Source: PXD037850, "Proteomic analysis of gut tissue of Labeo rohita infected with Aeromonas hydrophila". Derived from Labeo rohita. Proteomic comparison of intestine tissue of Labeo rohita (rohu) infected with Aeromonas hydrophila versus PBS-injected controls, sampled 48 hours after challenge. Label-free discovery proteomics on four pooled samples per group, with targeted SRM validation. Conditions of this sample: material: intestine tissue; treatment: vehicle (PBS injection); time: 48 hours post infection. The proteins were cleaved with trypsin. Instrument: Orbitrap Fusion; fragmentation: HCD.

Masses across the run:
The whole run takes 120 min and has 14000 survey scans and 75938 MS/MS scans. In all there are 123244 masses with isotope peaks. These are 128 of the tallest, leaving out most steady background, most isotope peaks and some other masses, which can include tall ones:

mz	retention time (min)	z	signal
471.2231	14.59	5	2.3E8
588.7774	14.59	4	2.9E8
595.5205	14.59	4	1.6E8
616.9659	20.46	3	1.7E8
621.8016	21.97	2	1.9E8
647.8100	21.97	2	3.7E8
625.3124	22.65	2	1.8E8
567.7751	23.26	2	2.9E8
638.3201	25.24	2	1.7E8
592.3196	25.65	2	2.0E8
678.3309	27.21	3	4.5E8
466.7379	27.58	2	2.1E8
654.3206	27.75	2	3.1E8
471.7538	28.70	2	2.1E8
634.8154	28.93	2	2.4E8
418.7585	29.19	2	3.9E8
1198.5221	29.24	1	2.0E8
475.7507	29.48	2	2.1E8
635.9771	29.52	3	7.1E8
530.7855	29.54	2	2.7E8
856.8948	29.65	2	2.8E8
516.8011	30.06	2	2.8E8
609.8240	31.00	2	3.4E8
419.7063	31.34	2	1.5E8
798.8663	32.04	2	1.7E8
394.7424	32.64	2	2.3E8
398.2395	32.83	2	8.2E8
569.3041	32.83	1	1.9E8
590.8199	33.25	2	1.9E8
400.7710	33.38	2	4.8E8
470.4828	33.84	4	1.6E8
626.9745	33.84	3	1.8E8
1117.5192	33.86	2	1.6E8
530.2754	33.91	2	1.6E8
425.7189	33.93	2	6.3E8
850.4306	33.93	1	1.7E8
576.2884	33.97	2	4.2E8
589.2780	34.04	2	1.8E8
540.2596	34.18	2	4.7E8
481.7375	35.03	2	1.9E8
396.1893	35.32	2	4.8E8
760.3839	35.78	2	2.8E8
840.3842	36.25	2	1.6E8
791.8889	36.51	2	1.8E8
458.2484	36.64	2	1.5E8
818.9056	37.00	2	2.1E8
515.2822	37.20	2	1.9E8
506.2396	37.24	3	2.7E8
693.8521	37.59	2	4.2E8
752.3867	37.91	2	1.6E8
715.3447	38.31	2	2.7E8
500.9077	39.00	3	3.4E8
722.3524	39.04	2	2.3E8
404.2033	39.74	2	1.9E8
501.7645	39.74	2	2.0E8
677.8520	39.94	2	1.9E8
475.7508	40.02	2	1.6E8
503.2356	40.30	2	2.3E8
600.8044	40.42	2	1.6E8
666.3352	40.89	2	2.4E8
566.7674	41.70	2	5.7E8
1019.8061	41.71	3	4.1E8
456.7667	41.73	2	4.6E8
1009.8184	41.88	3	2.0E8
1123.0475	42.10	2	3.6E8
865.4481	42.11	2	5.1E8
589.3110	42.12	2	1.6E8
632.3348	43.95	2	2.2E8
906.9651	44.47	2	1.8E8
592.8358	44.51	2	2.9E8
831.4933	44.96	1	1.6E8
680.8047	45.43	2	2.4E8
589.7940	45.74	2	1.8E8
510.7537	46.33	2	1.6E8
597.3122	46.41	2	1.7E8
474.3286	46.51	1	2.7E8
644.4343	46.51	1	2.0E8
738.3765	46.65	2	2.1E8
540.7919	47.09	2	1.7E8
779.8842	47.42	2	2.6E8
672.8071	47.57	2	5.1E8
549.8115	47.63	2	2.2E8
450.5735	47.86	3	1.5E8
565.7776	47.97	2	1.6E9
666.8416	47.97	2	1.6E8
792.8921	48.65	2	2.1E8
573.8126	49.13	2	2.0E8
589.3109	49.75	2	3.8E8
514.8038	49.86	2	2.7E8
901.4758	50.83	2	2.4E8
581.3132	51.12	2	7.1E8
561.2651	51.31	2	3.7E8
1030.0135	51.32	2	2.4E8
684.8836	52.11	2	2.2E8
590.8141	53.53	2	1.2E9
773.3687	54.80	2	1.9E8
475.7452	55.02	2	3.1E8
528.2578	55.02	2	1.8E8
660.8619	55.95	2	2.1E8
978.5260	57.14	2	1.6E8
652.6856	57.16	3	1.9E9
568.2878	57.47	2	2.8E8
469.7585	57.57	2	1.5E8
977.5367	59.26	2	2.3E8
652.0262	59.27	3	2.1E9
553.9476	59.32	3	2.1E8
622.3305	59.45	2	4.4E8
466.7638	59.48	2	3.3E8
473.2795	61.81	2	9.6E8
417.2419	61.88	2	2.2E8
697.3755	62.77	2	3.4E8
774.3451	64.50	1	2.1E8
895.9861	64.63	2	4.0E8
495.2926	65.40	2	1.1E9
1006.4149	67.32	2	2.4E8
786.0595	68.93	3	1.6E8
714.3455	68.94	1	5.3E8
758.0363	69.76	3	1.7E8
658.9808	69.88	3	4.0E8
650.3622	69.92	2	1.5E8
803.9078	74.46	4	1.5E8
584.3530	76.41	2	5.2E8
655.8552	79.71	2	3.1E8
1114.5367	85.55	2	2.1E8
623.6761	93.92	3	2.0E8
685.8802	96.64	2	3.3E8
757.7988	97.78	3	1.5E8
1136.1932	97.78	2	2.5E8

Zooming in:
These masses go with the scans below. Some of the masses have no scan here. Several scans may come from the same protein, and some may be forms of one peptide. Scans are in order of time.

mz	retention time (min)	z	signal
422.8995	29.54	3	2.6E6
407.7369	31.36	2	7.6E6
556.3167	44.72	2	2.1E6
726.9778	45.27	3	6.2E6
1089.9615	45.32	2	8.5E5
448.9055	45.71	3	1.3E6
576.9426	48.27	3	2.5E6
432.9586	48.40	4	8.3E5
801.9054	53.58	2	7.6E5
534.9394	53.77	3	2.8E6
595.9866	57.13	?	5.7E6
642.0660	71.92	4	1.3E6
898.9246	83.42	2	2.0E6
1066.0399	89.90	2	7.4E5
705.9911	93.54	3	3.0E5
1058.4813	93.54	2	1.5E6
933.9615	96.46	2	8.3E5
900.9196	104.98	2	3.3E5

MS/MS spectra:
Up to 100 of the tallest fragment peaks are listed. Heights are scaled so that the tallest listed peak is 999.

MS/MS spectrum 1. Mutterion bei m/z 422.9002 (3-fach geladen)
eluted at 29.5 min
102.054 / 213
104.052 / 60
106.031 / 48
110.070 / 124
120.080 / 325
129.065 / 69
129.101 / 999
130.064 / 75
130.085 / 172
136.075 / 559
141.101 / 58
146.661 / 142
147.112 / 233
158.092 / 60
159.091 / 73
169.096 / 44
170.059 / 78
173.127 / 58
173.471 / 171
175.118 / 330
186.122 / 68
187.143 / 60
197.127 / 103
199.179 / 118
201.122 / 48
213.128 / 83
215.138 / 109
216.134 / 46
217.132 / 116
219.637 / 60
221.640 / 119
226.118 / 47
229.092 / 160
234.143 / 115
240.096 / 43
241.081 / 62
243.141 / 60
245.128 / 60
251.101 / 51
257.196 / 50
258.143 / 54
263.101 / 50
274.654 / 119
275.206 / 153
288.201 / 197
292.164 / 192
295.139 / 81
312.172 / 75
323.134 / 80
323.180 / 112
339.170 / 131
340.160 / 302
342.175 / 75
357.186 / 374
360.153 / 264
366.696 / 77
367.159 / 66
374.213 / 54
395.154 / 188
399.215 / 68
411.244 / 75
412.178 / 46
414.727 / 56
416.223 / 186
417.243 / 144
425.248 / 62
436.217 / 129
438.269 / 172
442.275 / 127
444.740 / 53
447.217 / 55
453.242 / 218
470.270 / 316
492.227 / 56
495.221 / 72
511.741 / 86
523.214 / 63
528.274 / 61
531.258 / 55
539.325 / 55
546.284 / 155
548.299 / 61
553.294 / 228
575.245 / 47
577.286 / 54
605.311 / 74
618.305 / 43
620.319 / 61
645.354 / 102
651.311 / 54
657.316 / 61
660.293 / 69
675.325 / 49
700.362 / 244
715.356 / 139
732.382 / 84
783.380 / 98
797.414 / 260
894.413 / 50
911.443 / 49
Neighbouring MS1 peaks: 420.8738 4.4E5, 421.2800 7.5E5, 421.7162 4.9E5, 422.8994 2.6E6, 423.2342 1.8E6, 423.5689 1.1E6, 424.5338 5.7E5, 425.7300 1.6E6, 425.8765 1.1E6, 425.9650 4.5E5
Peptide: KNNIPFDYKK
Match confidence: 0.99
Annotated peaks: {"Imm-F": 120.08, "y1-H2O": 129.10, "y1-NH3": 130.09, "Imm-Y": 136.08, "y1": 147.11, "y3^2": 219.64, "b2-NH3": 226.12, "b2": 243.14, "y2-H2O": 257.20, "y2": 275.21, "b3-NH3": 340.16, "y5-NH3^2": 342.18, "b3": 357.19, "internal-PFD": 360.15, "y6^2": 399.22, "y3": 438.27, "a4": 442.28, "b4-NH3": 453.24, "b4": 470.27, "internal-PFDY": 523.21, "y4": 553.29, "internal-PFDYK": 651.31, "y5": 700.36, "y6": 797.41}

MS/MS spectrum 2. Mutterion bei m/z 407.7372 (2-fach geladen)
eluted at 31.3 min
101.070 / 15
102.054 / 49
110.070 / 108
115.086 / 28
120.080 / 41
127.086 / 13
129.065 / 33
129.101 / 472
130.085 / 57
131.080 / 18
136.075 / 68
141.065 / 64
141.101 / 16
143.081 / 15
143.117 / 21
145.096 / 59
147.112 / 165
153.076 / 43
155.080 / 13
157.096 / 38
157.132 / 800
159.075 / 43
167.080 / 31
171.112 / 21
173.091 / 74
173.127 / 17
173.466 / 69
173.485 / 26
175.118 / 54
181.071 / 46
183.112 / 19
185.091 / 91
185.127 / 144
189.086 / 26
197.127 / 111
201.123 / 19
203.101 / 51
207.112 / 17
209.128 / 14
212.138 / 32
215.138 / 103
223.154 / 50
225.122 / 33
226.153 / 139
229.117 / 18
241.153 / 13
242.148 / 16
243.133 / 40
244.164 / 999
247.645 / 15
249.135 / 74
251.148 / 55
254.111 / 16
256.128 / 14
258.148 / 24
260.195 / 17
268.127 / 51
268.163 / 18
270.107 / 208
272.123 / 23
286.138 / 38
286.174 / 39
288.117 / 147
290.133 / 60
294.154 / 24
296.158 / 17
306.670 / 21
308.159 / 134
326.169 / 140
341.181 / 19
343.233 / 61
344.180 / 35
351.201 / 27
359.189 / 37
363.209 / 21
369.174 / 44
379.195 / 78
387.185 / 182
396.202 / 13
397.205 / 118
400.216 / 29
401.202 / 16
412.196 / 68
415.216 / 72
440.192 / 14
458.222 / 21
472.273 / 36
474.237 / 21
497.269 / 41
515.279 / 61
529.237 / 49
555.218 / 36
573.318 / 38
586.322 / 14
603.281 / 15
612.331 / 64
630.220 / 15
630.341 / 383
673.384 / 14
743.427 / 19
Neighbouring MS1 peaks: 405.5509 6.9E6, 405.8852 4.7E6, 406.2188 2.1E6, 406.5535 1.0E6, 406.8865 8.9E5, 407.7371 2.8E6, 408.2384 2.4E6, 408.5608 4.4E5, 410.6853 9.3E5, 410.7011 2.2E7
Peptide: ALGTEVPK
Match confidence: 0.99
Annotated peaks: {"Imm-E": 102.05, "y1-H2O": 129.10, "y1-NH3": 130.09, "y1": 147.11, "a2": 157.13, "b2": 185.13, "y2-H2O": 226.15, "b3": 242.15, "y2": 244.16, "internal-GTE-H2O": 270.11, "internal-GTE": 288.12, "y6-H2O^2": 306.67, "internal-EVP-H2O": 308.16, "internal-EVP": 326.17, "y3": 343.23, "y7-H2O^2": 363.21, "internal-GTEV": 387.19, "internal-LGTE": 401.20, "y4": 472.27, "y5": 573.32, "y6-H2O": 612.33, "y6": 630.34, "y7": 743.43}

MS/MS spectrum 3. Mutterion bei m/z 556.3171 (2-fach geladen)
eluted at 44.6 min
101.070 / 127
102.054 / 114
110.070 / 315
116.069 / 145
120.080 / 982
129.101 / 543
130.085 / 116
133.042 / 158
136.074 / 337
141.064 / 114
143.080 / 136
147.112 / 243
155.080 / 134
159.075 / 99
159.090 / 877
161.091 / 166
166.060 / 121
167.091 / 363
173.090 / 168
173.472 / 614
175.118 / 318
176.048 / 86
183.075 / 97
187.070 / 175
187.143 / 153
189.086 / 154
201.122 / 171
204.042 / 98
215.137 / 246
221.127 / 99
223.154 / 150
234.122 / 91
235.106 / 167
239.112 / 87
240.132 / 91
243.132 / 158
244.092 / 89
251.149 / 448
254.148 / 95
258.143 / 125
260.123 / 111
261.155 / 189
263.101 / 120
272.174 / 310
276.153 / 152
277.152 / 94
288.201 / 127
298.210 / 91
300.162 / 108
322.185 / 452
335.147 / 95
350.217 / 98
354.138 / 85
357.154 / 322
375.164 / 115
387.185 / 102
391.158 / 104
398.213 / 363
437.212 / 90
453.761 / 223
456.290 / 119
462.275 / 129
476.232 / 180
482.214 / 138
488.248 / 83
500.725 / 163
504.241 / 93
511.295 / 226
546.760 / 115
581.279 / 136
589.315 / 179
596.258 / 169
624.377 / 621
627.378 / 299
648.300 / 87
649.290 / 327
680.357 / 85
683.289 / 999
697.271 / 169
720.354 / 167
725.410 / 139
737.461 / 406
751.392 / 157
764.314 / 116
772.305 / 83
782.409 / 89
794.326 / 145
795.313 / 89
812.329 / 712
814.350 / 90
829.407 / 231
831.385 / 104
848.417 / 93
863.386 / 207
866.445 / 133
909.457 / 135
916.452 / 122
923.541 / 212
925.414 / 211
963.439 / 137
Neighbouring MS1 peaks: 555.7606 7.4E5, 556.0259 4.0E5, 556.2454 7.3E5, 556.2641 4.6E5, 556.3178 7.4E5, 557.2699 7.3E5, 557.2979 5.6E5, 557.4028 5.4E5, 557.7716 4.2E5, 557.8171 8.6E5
Peptide: STWIIIHNK
Match confidence: 0.99
Annotated peaks: {"Imm-H": 110.07, "y1-H2O": 129.10, "y1-NH3": 130.09, "y1": 147.11, "Imm-W": 159.09, "a2": 161.09, "b2": 189.09, "y2": 261.16, "b3-H2O": 357.15, "b3": 375.16, "y3": 398.21, "y7-NH3^2": 453.76, "y7^2": 462.28, "b4": 488.25, "y4": 511.30, "y5": 624.38, "y6": 737.46, "y7": 923.54}
Likely co-fragmented peptide: FDQMLAEEK/2 at m/z 555.76, with b2 263.10, y2 276.15, b3 391.16, y4 476.23, y5 589.32, y6 720.35, y7 848.42, y8 963.44

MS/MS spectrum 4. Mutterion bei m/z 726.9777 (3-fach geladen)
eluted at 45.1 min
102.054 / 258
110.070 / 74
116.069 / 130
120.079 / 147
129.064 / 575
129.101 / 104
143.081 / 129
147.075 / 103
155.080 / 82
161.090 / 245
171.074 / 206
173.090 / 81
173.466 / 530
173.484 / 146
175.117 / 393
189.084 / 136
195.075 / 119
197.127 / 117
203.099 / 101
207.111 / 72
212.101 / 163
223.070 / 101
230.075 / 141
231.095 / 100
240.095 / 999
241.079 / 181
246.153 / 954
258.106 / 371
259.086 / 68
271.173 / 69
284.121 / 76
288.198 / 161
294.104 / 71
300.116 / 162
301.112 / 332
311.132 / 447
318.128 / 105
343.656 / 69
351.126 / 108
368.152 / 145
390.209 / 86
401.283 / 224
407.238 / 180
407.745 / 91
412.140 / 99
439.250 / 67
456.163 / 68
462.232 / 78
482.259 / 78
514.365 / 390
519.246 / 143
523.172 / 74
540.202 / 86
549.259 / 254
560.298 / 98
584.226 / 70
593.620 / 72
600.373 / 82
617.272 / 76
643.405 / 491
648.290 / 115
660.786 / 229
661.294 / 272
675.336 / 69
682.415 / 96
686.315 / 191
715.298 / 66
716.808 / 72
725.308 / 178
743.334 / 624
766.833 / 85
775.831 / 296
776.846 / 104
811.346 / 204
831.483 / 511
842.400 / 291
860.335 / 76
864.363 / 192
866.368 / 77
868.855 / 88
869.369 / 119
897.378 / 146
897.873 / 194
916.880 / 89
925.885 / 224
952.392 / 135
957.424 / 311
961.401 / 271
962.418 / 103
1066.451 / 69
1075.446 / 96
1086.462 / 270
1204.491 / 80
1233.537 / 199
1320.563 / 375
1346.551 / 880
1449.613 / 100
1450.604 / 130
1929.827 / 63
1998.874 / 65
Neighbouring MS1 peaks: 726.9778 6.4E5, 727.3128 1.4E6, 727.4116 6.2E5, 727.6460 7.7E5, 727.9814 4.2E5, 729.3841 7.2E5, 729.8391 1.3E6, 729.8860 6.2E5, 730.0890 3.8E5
Peptide: EQAGGDATESFEDVGHSTDAR
Match confidence: 0.99
Annotated peaks: {"a1": 102.05, "Imm-H": 110.07, "Imm-F": 120.08, "internal-AG": 129.06, "internal-AT-H2O": 155.08, "internal-ST-CO": 161.09, "internal-ST-H2O": 171.07, "internal-AT": 173.09, "y1": 175.12, "internal-ST": 189.08, "internal-TE-CO": 203.10, "internal-GGD": 230.08, "internal-TE": 231.10, "b2-H2O": 240.10, "b2-NH3": 241.08, "y2": 246.15, "b2": 258.11, "internal-TES-H2O": 300.12, "internal-AGGD": 301.11, "b3-H2O": 311.13, "internal-TES": 318.13, "y6^2": 343.66, "b4-H2O": 368.15, "y4": 462.23, "b6-H2O": 540.20, "y5": 549.26, "y11^2": 617.27, "y12^2": 660.79, "y6": 686.32, "y13^2": 725.31, "y7": 743.33, "y14-H2O^2": 766.83, "y14^2": 775.83, "y15^2": 811.35, "y8": 842.40, "y16^2": 868.86, "y17^2": 897.38, "y17^2 M+1": 897.87, "y18-H2O^2": 916.88, "y18^2": 925.89, "y19-H2O^2": 952.39, "y9": 957.42, "y19^2": 961.40, "y10": 1086.46, "y11": 1233.54, "y12": 1320.56, "y13": 1449.61, "y13 M+1": 1450.60}

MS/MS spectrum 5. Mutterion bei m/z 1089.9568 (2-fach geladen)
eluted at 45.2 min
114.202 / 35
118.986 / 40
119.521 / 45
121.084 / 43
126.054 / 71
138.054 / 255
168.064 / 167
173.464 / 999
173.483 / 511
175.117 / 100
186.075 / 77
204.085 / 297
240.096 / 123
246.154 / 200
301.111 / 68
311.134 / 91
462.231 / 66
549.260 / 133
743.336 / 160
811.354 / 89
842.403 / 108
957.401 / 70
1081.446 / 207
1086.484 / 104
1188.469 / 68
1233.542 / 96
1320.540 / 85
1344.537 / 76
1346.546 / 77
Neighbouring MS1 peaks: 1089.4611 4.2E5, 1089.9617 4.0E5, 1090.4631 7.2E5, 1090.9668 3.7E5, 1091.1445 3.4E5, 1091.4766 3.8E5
Same neutral mass as scan 4, at another charge and at about the same time. The peaks in common include scan 4's y2, y4, y5, y7, y8, y10, y11 and y15^2.
Peptide: EQAGGDATESFEDVGHSTDAR
Match confidence: 0.90
Annotated peaks: {"y1": 175.12, "b2-H2O": 240.10, "y2": 246.15, "internal-AGGD": 301.11, "b3-H2O": 311.13, "y4": 462.23, "y5": 549.26, "y7": 743.34, "y15^2": 811.35, "y8": 842.40, "precursor-NH3^2": 1081.45, "y10": 1086.48, "y11": 1233.54}

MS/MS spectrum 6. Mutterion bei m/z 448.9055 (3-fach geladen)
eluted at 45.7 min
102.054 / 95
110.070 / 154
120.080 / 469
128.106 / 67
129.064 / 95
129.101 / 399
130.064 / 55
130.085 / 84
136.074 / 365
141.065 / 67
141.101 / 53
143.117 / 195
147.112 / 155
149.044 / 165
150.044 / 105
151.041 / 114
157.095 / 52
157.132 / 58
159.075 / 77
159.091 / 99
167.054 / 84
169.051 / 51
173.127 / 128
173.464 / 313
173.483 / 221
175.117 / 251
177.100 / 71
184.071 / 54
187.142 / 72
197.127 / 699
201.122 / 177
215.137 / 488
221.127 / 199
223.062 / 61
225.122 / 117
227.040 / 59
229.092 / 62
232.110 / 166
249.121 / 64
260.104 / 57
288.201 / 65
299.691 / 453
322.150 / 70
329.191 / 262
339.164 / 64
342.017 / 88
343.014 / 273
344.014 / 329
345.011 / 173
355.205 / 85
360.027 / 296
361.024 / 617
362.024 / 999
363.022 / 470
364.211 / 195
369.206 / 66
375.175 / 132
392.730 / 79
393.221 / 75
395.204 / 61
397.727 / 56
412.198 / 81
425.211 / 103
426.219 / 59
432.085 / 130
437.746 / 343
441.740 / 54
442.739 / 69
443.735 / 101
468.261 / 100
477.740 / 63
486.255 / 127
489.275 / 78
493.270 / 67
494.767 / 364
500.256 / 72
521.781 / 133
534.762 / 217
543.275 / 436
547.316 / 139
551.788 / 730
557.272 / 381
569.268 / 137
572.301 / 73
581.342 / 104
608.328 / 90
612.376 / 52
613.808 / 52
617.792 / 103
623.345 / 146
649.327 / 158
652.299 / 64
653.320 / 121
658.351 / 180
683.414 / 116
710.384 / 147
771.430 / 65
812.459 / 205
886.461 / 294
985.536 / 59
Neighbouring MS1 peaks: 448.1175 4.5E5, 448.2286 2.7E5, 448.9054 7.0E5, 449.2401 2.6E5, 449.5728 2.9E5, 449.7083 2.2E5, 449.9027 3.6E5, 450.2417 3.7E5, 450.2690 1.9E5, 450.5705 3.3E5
Peptide: ELNNFEIRPGR
Match confidence: 0.99
Annotated peaks: {"a1": 102.05, "Imm-F": 120.08, "y1": 175.12, "a2": 215.14, "b2-H2O": 225.12, "y5^2": 299.69, "y3": 329.19, "b3-H2O": 339.16, "y6-H2O^2": 355.21, "y6^2": 364.21, "y7^2": 437.75, "y4-NH3": 468.26, "y8-NH3^2": 486.26, "y8^2": 494.77, "y9-NH3^2": 543.28, "y9^2": 551.79, "y5-NH3": 581.34, "y10^2": 608.33, "y6-NH3": 710.38}

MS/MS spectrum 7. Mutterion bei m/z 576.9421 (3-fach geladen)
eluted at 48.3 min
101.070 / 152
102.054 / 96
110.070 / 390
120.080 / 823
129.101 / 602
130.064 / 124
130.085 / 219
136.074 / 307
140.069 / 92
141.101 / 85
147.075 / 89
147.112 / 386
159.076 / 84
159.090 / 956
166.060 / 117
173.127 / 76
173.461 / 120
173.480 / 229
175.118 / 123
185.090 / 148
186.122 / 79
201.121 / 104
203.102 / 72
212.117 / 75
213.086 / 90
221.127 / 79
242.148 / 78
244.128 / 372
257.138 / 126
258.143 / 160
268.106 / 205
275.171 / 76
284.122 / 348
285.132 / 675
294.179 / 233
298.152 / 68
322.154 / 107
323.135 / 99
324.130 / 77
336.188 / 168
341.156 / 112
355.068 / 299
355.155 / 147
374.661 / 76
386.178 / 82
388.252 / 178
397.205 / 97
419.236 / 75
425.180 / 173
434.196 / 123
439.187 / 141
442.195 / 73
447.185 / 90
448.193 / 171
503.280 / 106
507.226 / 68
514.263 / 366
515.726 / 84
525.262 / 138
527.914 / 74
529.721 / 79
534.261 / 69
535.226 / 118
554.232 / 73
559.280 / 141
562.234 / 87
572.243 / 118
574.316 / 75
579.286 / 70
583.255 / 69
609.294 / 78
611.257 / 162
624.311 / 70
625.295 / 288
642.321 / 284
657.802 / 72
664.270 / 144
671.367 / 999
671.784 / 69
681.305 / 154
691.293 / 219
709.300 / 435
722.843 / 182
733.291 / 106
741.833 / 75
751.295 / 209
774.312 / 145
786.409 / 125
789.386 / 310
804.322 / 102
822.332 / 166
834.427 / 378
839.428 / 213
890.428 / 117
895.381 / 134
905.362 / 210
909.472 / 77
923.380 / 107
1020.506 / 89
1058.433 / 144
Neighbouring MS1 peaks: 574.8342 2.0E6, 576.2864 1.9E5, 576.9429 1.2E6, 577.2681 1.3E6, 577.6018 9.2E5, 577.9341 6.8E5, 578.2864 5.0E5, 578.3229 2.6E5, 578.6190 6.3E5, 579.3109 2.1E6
Peptide: FHTADHWYPADLQK
Match confidence: 0.99
Annotated peaks: {"Imm-Q": 101.07, "Imm-H": 110.07, "Imm-F": 120.08, "y1-H2O": 129.10, "y1-NH3": 130.09, "Imm-Y": 136.07, "y1": 147.11, "Imm-W": 159.09, "internal-LQ": 242.15, "a2": 257.14, "y2-NH3": 258.14, "y2": 275.17, "internal-PAD": 284.12, "b2": 285.13, "internal-ADH": 324.13, "y6^2": 336.19, "b6^2": 355.16, "b3": 386.18, "y3": 388.25, "internal-PADL": 397.21, "b7-H2O^2": 439.19, "internal-YPAD": 447.19, "b7^2": 448.19, "y4": 503.28, "internal-PADLQ": 525.26, "y13^3": 527.91, "b8^2": 529.72, "b5-H2O": 554.23, "b5": 572.24, "y5": 574.32, "y9^2": 579.29, "y6": 671.37, "a6": 681.31, "b6-H2O": 691.29, "b6": 709.30, "y12^2": 722.84, "y7": 834.43, "b7": 895.38, "y8": 1020.51, "b8": 1058.43}
Likely co-fragmented peptide: ETQGHESATFQGYFK/3 at m/z 577.27, with y2 294.18, y4 514.26, y5 642.32, y6 789.39, y7 890.43

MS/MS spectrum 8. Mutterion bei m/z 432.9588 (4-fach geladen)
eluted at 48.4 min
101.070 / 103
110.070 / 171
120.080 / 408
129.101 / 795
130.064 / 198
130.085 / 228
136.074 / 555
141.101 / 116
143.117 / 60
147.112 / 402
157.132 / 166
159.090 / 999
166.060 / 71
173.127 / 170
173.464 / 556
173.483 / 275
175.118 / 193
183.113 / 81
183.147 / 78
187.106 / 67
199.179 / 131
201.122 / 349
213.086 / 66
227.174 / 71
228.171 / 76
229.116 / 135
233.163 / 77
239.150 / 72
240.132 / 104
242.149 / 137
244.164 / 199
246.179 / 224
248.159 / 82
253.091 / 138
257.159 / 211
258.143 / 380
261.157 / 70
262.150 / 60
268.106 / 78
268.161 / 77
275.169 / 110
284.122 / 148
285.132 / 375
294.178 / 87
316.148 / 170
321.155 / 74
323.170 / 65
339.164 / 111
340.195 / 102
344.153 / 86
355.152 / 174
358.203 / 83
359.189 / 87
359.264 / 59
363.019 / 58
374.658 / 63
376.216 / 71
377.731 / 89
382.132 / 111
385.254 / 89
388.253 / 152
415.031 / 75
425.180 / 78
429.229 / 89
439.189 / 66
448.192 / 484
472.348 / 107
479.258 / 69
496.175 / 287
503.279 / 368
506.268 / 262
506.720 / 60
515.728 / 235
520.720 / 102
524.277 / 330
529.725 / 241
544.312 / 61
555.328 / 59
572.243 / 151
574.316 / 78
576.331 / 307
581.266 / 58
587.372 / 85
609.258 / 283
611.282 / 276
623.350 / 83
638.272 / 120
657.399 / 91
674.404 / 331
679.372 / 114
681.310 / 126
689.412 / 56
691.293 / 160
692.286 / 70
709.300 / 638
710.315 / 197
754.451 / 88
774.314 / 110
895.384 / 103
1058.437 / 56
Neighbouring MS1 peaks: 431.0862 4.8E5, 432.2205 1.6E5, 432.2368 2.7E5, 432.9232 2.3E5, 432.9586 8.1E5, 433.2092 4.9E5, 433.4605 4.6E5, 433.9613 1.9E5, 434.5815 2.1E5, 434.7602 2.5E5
The same neutral mass as scan 7, at another charge and at about the same time. The peaks in common include scan 7's b7^2, b8, b8^2, y1, y2, y3, y4 and y5.
Peptide: FHTADHWYPADLQK
Match confidence: 0.99
Annotated peaks: {"Imm-Q": 101.07, "Imm-H": 110.07, "Imm-F": 120.08, "y1-H2O": 129.10, "y1-NH3": 130.09, "Imm-Y": 136.07, "y1": 147.11, "Imm-W": 159.09, "y2-H2O": 257.16, "y2-NH3": 258.14, "y2": 275.17, "internal-PAD": 284.12, "b2": 285.13, "b6^2": 355.15, "y3": 388.25, "b7-H2O^2": 439.19, "b7^2": 448.19, "y4": 503.28, "b8-H2O^2": 520.72, "b8^2": 529.73, "b5": 572.24, "y5": 574.32, "a6": 681.31, "b6-H2O": 691.29, "b6": 709.30, "b7": 895.38, "b8": 1058.44}

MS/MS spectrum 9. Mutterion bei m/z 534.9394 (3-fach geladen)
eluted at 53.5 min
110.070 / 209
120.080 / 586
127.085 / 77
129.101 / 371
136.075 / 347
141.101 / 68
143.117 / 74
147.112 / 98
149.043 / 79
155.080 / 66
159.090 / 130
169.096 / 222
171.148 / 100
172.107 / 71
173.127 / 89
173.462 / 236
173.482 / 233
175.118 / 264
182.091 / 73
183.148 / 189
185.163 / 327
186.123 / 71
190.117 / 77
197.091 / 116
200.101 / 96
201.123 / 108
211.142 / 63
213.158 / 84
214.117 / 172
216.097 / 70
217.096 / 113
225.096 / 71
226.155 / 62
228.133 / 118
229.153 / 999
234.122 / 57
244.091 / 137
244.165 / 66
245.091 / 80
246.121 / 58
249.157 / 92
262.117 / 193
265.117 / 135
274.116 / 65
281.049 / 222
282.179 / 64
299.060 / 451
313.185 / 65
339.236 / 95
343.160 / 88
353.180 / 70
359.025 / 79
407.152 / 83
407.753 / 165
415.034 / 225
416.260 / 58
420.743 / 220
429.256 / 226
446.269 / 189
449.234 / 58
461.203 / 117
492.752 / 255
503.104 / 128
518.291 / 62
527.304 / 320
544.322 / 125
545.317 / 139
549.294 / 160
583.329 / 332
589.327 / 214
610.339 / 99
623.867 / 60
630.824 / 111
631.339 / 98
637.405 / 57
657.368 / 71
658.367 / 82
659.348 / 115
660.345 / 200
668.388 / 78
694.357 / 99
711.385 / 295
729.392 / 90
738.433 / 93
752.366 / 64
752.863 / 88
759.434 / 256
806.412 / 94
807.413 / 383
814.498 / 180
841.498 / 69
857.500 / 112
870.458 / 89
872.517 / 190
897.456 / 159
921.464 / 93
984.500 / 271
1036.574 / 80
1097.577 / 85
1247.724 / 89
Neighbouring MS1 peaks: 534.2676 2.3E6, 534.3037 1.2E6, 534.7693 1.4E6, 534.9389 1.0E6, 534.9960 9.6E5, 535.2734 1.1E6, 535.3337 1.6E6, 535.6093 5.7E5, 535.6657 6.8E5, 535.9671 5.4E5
Peptide: VNEYLSWQHSAIR
Match confidence: 0.99
Annotated peaks: {"Imm-H": 110.07, "Imm-Y": 136.08, "Imm-W": 159.09, "y1": 175.12, "a2": 186.12, "b2-NH3": 197.09, "b2": 214.12, "b3": 343.16, "internal-NEY": 407.15, "y4": 446.27, "y7^2": 449.23, "y8^2": 492.75, "y9^2": 549.29, "y5": 583.33, "y10^2": 630.82, "y6-NH3": 694.36, "y6": 711.39, "y12^2": 752.37, "y12^2 M+1": 752.86, "y7": 897.46, "y8": 984.50, "y9": 1097.58}

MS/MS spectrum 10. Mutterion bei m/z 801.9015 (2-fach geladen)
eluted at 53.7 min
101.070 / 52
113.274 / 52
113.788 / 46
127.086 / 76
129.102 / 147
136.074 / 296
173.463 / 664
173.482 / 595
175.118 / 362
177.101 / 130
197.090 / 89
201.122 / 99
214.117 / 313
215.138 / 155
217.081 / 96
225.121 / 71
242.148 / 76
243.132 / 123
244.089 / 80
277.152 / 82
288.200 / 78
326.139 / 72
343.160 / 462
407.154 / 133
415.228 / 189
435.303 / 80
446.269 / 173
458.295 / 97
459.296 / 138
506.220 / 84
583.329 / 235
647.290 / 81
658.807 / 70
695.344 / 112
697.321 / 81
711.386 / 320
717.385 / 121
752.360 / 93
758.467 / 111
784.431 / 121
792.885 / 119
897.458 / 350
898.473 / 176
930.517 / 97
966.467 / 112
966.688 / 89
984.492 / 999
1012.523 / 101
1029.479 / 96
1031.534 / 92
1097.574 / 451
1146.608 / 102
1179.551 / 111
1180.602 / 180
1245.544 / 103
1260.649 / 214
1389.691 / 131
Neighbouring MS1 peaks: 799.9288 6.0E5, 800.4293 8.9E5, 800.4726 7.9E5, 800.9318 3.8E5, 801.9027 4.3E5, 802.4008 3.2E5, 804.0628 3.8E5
The same neutral mass as scan 9, in a different charge state and at about the same time. Shared peaks include scan 9's y1, y4, y5, y6, y7, y8, y9 and y12^2.
Peptide: VNEYLSWQHSAIR
Match confidence: 0.99
Annotated peaks: {"Imm-Q": 101.07, "Imm-Y": 136.07, "y1": 175.12, "b2-NH3": 197.09, "internal-LS": 201.12, "b2": 214.12, "internal-NE": 244.09, "internal-YL": 277.15, "y2": 288.20, "b3": 343.16, "internal-NEY": 407.15, "y4": 446.27, "b4": 506.22, "y5": 583.33, "y11^2": 695.34, "y6": 711.39, "y12^2": 752.36, "precursor-H2O^2": 792.89, "y7": 897.46, "y8-H2O": 966.47, "y8": 984.49, "y9": 1097.57, "y10": 1260.65, "y11": 1389.69}

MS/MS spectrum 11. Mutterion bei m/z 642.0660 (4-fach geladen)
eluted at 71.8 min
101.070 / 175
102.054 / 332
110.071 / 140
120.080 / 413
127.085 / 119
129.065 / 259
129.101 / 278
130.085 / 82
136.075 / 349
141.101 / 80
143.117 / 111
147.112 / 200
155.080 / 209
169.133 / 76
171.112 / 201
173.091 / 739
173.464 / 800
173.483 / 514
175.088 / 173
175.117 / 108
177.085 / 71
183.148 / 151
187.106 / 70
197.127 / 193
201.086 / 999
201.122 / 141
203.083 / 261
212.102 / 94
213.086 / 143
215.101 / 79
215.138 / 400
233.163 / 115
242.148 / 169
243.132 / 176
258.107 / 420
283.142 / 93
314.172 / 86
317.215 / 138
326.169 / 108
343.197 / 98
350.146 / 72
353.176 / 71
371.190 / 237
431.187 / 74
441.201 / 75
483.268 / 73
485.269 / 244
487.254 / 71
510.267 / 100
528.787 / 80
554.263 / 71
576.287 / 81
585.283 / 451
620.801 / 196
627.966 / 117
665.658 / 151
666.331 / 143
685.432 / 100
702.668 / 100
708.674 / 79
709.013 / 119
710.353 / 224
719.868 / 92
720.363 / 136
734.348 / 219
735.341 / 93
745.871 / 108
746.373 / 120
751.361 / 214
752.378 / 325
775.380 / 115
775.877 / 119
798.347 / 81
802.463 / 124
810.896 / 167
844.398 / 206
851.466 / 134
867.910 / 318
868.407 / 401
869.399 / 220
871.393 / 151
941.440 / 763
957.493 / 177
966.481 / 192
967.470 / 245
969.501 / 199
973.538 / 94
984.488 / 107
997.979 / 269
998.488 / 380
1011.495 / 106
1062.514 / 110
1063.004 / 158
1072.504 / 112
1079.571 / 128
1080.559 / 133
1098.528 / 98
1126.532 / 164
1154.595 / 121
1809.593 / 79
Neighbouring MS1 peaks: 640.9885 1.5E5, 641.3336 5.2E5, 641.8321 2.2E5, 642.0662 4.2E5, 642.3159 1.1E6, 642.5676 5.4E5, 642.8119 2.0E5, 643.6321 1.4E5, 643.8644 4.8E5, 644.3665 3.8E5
Peptide: AEIGAELFDEAHQGILHC[Carbamidomethyl]QEAVK
Match confidence: 0.99
Annotated peaks: {"Imm-Q": 101.07, "Imm-E": 102.05, "Imm-H": 110.07, "Imm-F": 120.08, "y1-H2O": 129.10, "y1-NH3": 130.09, "y1": 147.11, "a2": 173.09, "b2": 201.09, "internal-IGA": 242.15, "internal-GAE": 258.11, "b3": 314.17, "y3": 317.22, "a4": 343.20, "b4-H2O": 353.18, "b4": 371.19, "y16^3": 627.97, "y17^3": 665.66, "b7-H2O": 666.33, "y18^3": 708.67, "y18^3 M+1": 709.01, "y12^2": 710.35, "y6": 734.35, "y13^2": 745.87, "y13^2 M+1": 746.37, "y20^3": 751.36, "y15^2": 867.91, "y15^2 M+1": 868.41, "y7": 871.39, "y16^2": 941.44, "y8-H2O": 966.48, "y8-NH3": 967.47, "y8": 984.49, "y17^2": 997.98, "y17^2 M+1": 998.49, "y18^2": 1062.51, "y9-H2O": 1079.57, "y9-NH3": 1080.56, "y20^2": 1126.53, "y10": 1154.60}

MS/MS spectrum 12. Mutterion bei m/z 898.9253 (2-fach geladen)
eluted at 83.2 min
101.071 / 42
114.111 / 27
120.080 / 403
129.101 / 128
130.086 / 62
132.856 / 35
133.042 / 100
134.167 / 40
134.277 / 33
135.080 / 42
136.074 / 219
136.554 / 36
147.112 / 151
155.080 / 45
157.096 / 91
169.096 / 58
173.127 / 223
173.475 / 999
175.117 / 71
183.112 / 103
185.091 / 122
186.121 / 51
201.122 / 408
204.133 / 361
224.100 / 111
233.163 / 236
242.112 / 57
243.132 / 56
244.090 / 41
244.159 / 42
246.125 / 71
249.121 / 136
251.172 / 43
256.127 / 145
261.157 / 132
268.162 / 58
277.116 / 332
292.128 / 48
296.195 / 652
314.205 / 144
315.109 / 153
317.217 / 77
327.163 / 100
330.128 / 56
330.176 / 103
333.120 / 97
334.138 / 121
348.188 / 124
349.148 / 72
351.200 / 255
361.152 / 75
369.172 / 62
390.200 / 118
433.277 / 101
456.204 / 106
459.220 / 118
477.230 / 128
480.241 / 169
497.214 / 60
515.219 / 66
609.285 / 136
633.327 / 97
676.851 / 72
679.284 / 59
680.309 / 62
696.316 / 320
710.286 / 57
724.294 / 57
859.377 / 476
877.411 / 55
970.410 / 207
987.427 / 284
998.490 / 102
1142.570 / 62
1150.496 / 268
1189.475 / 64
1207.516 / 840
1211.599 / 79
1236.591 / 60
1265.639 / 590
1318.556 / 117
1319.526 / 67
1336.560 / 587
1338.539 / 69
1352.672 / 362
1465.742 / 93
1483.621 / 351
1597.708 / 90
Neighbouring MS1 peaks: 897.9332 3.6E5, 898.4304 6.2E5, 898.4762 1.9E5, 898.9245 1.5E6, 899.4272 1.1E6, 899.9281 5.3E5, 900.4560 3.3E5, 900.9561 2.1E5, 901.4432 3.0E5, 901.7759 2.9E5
Peptide: ISLFEGYQYSEEFGK
Match confidence: 0.99
Annotated peaks: {"Imm-Q": 101.07, "Imm-F": 120.08, "y1-H2O": 129.10, "y1-NH3": 130.09, "Imm-Y": 136.07, "y1": 147.11, "a2": 173.13, "b2-H2O": 183.11, "y2-H2O": 186.12, "b2": 201.12, "y2": 204.13, "internal-LF-CO": 233.16, "internal-FE-CO": 249.12, "internal-LF": 261.16, "internal-FE": 277.12, "internal-YQ": 292.13, "b3-H2O": 296.20, "b3": 314.21, "internal-FEG": 334.14, "internal-SLF": 348.19, "internal-GYQ": 349.15, "y3": 351.20, "internal-LFE": 390.20, "internal-SLFE": 477.23, "y4": 480.24, "y5": 609.29, "y6-NH3": 679.28, "y6": 696.32, "y7": 859.38, "y8-NH3": 970.41, "y8": 987.43, "y9": 1150.50, "y10": 1207.52, "y11-H2O": 1318.56, "y11-NH3": 1319.53, "y11": 1336.56, "y12": 1483.62}

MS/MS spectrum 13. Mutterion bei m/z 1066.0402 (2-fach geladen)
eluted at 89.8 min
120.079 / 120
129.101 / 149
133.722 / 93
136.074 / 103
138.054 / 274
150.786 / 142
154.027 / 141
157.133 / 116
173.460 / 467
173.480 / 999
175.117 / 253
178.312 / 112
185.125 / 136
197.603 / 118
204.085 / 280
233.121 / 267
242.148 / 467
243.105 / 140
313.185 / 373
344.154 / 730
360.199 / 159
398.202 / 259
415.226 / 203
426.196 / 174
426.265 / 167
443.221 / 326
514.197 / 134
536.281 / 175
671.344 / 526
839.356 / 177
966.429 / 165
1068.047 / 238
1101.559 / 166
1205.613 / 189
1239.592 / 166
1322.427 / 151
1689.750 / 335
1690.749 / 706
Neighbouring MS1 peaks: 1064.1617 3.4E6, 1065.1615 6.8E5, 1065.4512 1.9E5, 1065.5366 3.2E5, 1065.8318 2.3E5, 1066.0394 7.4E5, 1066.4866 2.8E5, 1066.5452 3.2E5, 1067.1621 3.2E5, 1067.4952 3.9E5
Peptide: unassigned

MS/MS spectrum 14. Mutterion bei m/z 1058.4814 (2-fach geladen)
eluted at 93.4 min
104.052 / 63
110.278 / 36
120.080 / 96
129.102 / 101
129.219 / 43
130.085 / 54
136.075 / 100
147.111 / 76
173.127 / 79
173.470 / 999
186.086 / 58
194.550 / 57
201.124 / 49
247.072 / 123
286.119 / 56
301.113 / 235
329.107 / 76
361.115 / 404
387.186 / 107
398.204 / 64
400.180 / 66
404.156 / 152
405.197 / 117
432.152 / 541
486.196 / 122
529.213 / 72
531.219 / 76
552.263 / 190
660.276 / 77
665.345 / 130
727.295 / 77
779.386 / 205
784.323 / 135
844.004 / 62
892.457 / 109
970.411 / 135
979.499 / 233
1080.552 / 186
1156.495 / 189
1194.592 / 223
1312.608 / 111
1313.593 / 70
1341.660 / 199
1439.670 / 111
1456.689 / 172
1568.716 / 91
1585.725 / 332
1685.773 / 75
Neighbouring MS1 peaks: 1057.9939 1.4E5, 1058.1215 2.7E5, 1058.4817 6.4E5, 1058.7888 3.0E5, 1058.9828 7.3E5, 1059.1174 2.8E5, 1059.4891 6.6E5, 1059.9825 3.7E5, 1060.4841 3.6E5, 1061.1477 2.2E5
Peptide: MDNAVEDFNTSLNLFEEK
Match confidence: 0.99
Annotated peaks: {"Imm-M": 104.05, "Imm-F": 120.08, "y1-H2O": 129.10, "y1-NH3": 130.09, "y1": 147.11, "internal-NA": 186.09, "b2": 247.07, "internal-DNA": 301.11, "b3": 361.12, "y3-H2O": 387.19, "internal-DNAV": 400.18, "a4": 404.16, "y3": 405.20, "b4": 432.15, "b5": 531.22, "y4": 552.26, "y5": 665.35, "y6": 779.39, "y8": 979.50, "y9": 1080.55, "y10": 1194.59, "y11": 1341.66, "y12-NH3": 1439.67, "y12": 1456.69, "y13-NH3": 1568.72, "y13": 1585.73}

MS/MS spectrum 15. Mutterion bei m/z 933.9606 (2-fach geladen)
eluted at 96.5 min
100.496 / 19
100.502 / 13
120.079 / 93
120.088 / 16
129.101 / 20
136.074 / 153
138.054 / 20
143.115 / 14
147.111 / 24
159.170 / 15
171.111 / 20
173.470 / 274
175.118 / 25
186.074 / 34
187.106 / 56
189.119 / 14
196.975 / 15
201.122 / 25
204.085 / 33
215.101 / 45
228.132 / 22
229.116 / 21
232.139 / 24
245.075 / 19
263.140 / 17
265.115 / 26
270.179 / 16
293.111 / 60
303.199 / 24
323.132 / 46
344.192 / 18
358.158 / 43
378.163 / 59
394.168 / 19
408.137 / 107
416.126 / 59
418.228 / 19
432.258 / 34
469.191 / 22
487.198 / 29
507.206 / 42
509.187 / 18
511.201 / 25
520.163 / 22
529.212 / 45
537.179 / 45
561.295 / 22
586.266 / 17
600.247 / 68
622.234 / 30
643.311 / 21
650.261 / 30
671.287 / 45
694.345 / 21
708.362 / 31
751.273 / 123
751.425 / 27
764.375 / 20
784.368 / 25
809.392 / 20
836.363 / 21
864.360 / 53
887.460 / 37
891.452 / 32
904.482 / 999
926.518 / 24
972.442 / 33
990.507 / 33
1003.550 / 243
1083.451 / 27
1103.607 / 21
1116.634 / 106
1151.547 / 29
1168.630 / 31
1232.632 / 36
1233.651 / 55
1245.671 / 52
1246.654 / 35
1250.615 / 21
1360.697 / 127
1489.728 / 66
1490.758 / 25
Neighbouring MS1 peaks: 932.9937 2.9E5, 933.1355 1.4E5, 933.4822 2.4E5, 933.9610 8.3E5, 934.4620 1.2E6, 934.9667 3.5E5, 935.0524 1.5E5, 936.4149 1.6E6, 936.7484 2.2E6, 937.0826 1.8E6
Peptide: DVYEDELVPVFETVGR
Match confidence: 0.99
Annotated peaks: {"Imm-F": 120.08, "Imm-Y": 136.07, "y1": 175.12, "a2": 187.11, "internal-TV": 201.12, "b2": 215.10, "y2": 232.14, "internal-ED": 245.08, "internal-YE-CO": 265.12, "internal-YE": 293.11, "internal-PVF": 344.19, "internal-DEL": 358.16, "b3": 378.16, "internal-YED": 408.14, "y4": 432.26, "internal-EDEL": 487.20, "b4": 507.21, "internal-YEDE": 537.18, "y5": 561.30, "b5": 622.23, "y6": 708.36, "b6": 751.27, "a7": 836.36, "b7": 864.36, "y8-NH3": 887.46, "y8": 904.48, "y9": 1003.55, "y10": 1116.63, "y11": 1245.67, "y12": 1360.70, "y13": 1489.73}
Likely co-fragmented peptide: LGFSEVELVQM[Oxidation]VVDGVK/2 at m/z 932.99, with y1 147.11, b2 171.11, y3 303.20, y4 418.23, y8 891.45, y10 1103.61

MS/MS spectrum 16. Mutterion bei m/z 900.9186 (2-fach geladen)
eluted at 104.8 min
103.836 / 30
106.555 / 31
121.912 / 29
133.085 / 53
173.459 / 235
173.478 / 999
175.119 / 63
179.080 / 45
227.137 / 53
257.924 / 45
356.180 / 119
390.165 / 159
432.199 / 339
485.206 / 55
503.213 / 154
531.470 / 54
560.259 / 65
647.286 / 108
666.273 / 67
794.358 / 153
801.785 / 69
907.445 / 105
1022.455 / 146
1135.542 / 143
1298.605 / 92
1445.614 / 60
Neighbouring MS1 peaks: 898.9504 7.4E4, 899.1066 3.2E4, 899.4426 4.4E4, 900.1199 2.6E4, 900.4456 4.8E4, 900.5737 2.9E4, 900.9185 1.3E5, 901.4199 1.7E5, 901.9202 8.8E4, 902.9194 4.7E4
Peptide: [Acetyl]-ALEM[Oxidation]YLDLFSQPC[Carbamidomethyl]R
Match confidence: 0.99
Annotated peaks: {"y1": 175.12, "b2": 227.14, "b3": 356.18, "internal-LEM[Oxidation]": 390.17, "y3": 432.20, "b4-H2O": 485.21, "b4": 503.21, "y4": 560.26, "y5": 647.29, "b5": 666.27, "y6": 794.36, "y7": 907.45, "y8": 1022.46, "y9": 1135.54, "y10": 1298.61}

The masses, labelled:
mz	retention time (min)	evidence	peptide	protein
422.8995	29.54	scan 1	KNNIPFDYKK	Glutathione S-transferase theta-1 (A0ABQ8LLD9)
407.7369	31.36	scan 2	ALGTEVPK	Glutathione S-transferase theta-1 (A0ABQ8LLD9)
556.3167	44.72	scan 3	STWIIIHNK	Cytochrome b5 (A0ABQ8LFW5)
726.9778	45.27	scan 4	EQAGGDATESFEDVGHSTDAR	Cytochrome b5 (A0ABQ8LFW5)
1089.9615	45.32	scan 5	EQAGGDATESFEDVGHSTDAR	Cytochrome b5 (A0ABQ8LFW5)
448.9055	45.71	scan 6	ELNNFEIRPGR	RNA-binding protein 47 (A0ABQ8N0K4)
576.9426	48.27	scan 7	FHTADHWYPADLQK	Glutathione S-transferase theta-1 (A0ABQ8LLD9)
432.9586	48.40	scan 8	FHTADHWYPADLQK	Glutathione S-transferase theta-1 (A0ABQ8LLD9)
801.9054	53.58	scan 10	VNEYLSWQHSAIR	Glutathione S-transferase theta-1 (A0ABQ8LLD9)
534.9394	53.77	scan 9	VNEYLSWQHSAIR	Glutathione S-transferase theta-1 (A0ABQ8LLD9)
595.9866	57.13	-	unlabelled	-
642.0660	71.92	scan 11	AEIGAELFDEAHQGILHC[Carbamidomethyl]QEAVK	Glutathione S-transferase theta-1 (A0ABQ8LLD9)
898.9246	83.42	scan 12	ISLFEGYQYSEEFGK	Glutathione S-transferase theta-1 (A0ABQ8LLD9)
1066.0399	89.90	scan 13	unlabelled	-
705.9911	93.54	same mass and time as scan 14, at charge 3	MDNAVEDFNTSLNLFEEK	Glutathione S-transferase theta-1 (A0ABQ8LLD9)
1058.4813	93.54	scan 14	MDNAVEDFNTSLNLFEEK	Glutathione S-transferase theta-1 (A0ABQ8LLD9)
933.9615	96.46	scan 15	DVYEDELVPVFETVGR	RNA-binding protein 47 (A0ABQ8N0K4)
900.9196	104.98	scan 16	[Acetyl]-ALEM[Oxidation]YLDLFSQPC[Carbamidomethyl]R	Glutathione S-transferase theta-1 (A0ABQ8LLD9)

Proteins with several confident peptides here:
- Scans 1, 2, 7, 8, 9, 10, 11, 12, 14 and 16: 8 peptides of Glutathione S-transferase theta-1 (H4Q32_019569, A0ABQ8LLD9). These scans cover residues 2-15, 23-47, 78-91, 95-107, 123-130, 133-150 and 200-222 of its 242 residues.
- Scans 3, 4 and 5: 2 peptides of Cytochrome b5 (H4Q32_020531, A0ABQ8LFW5). These scans cover residues 27-35 and 55-75 of its 137 residues.
- Scans 6 and 15: 2 peptides of RNA-binding protein 47 (H4Q32_005394, A0ABQ8N0K4). These scans cover residues 92-107 and 141-151 of its 604 residues.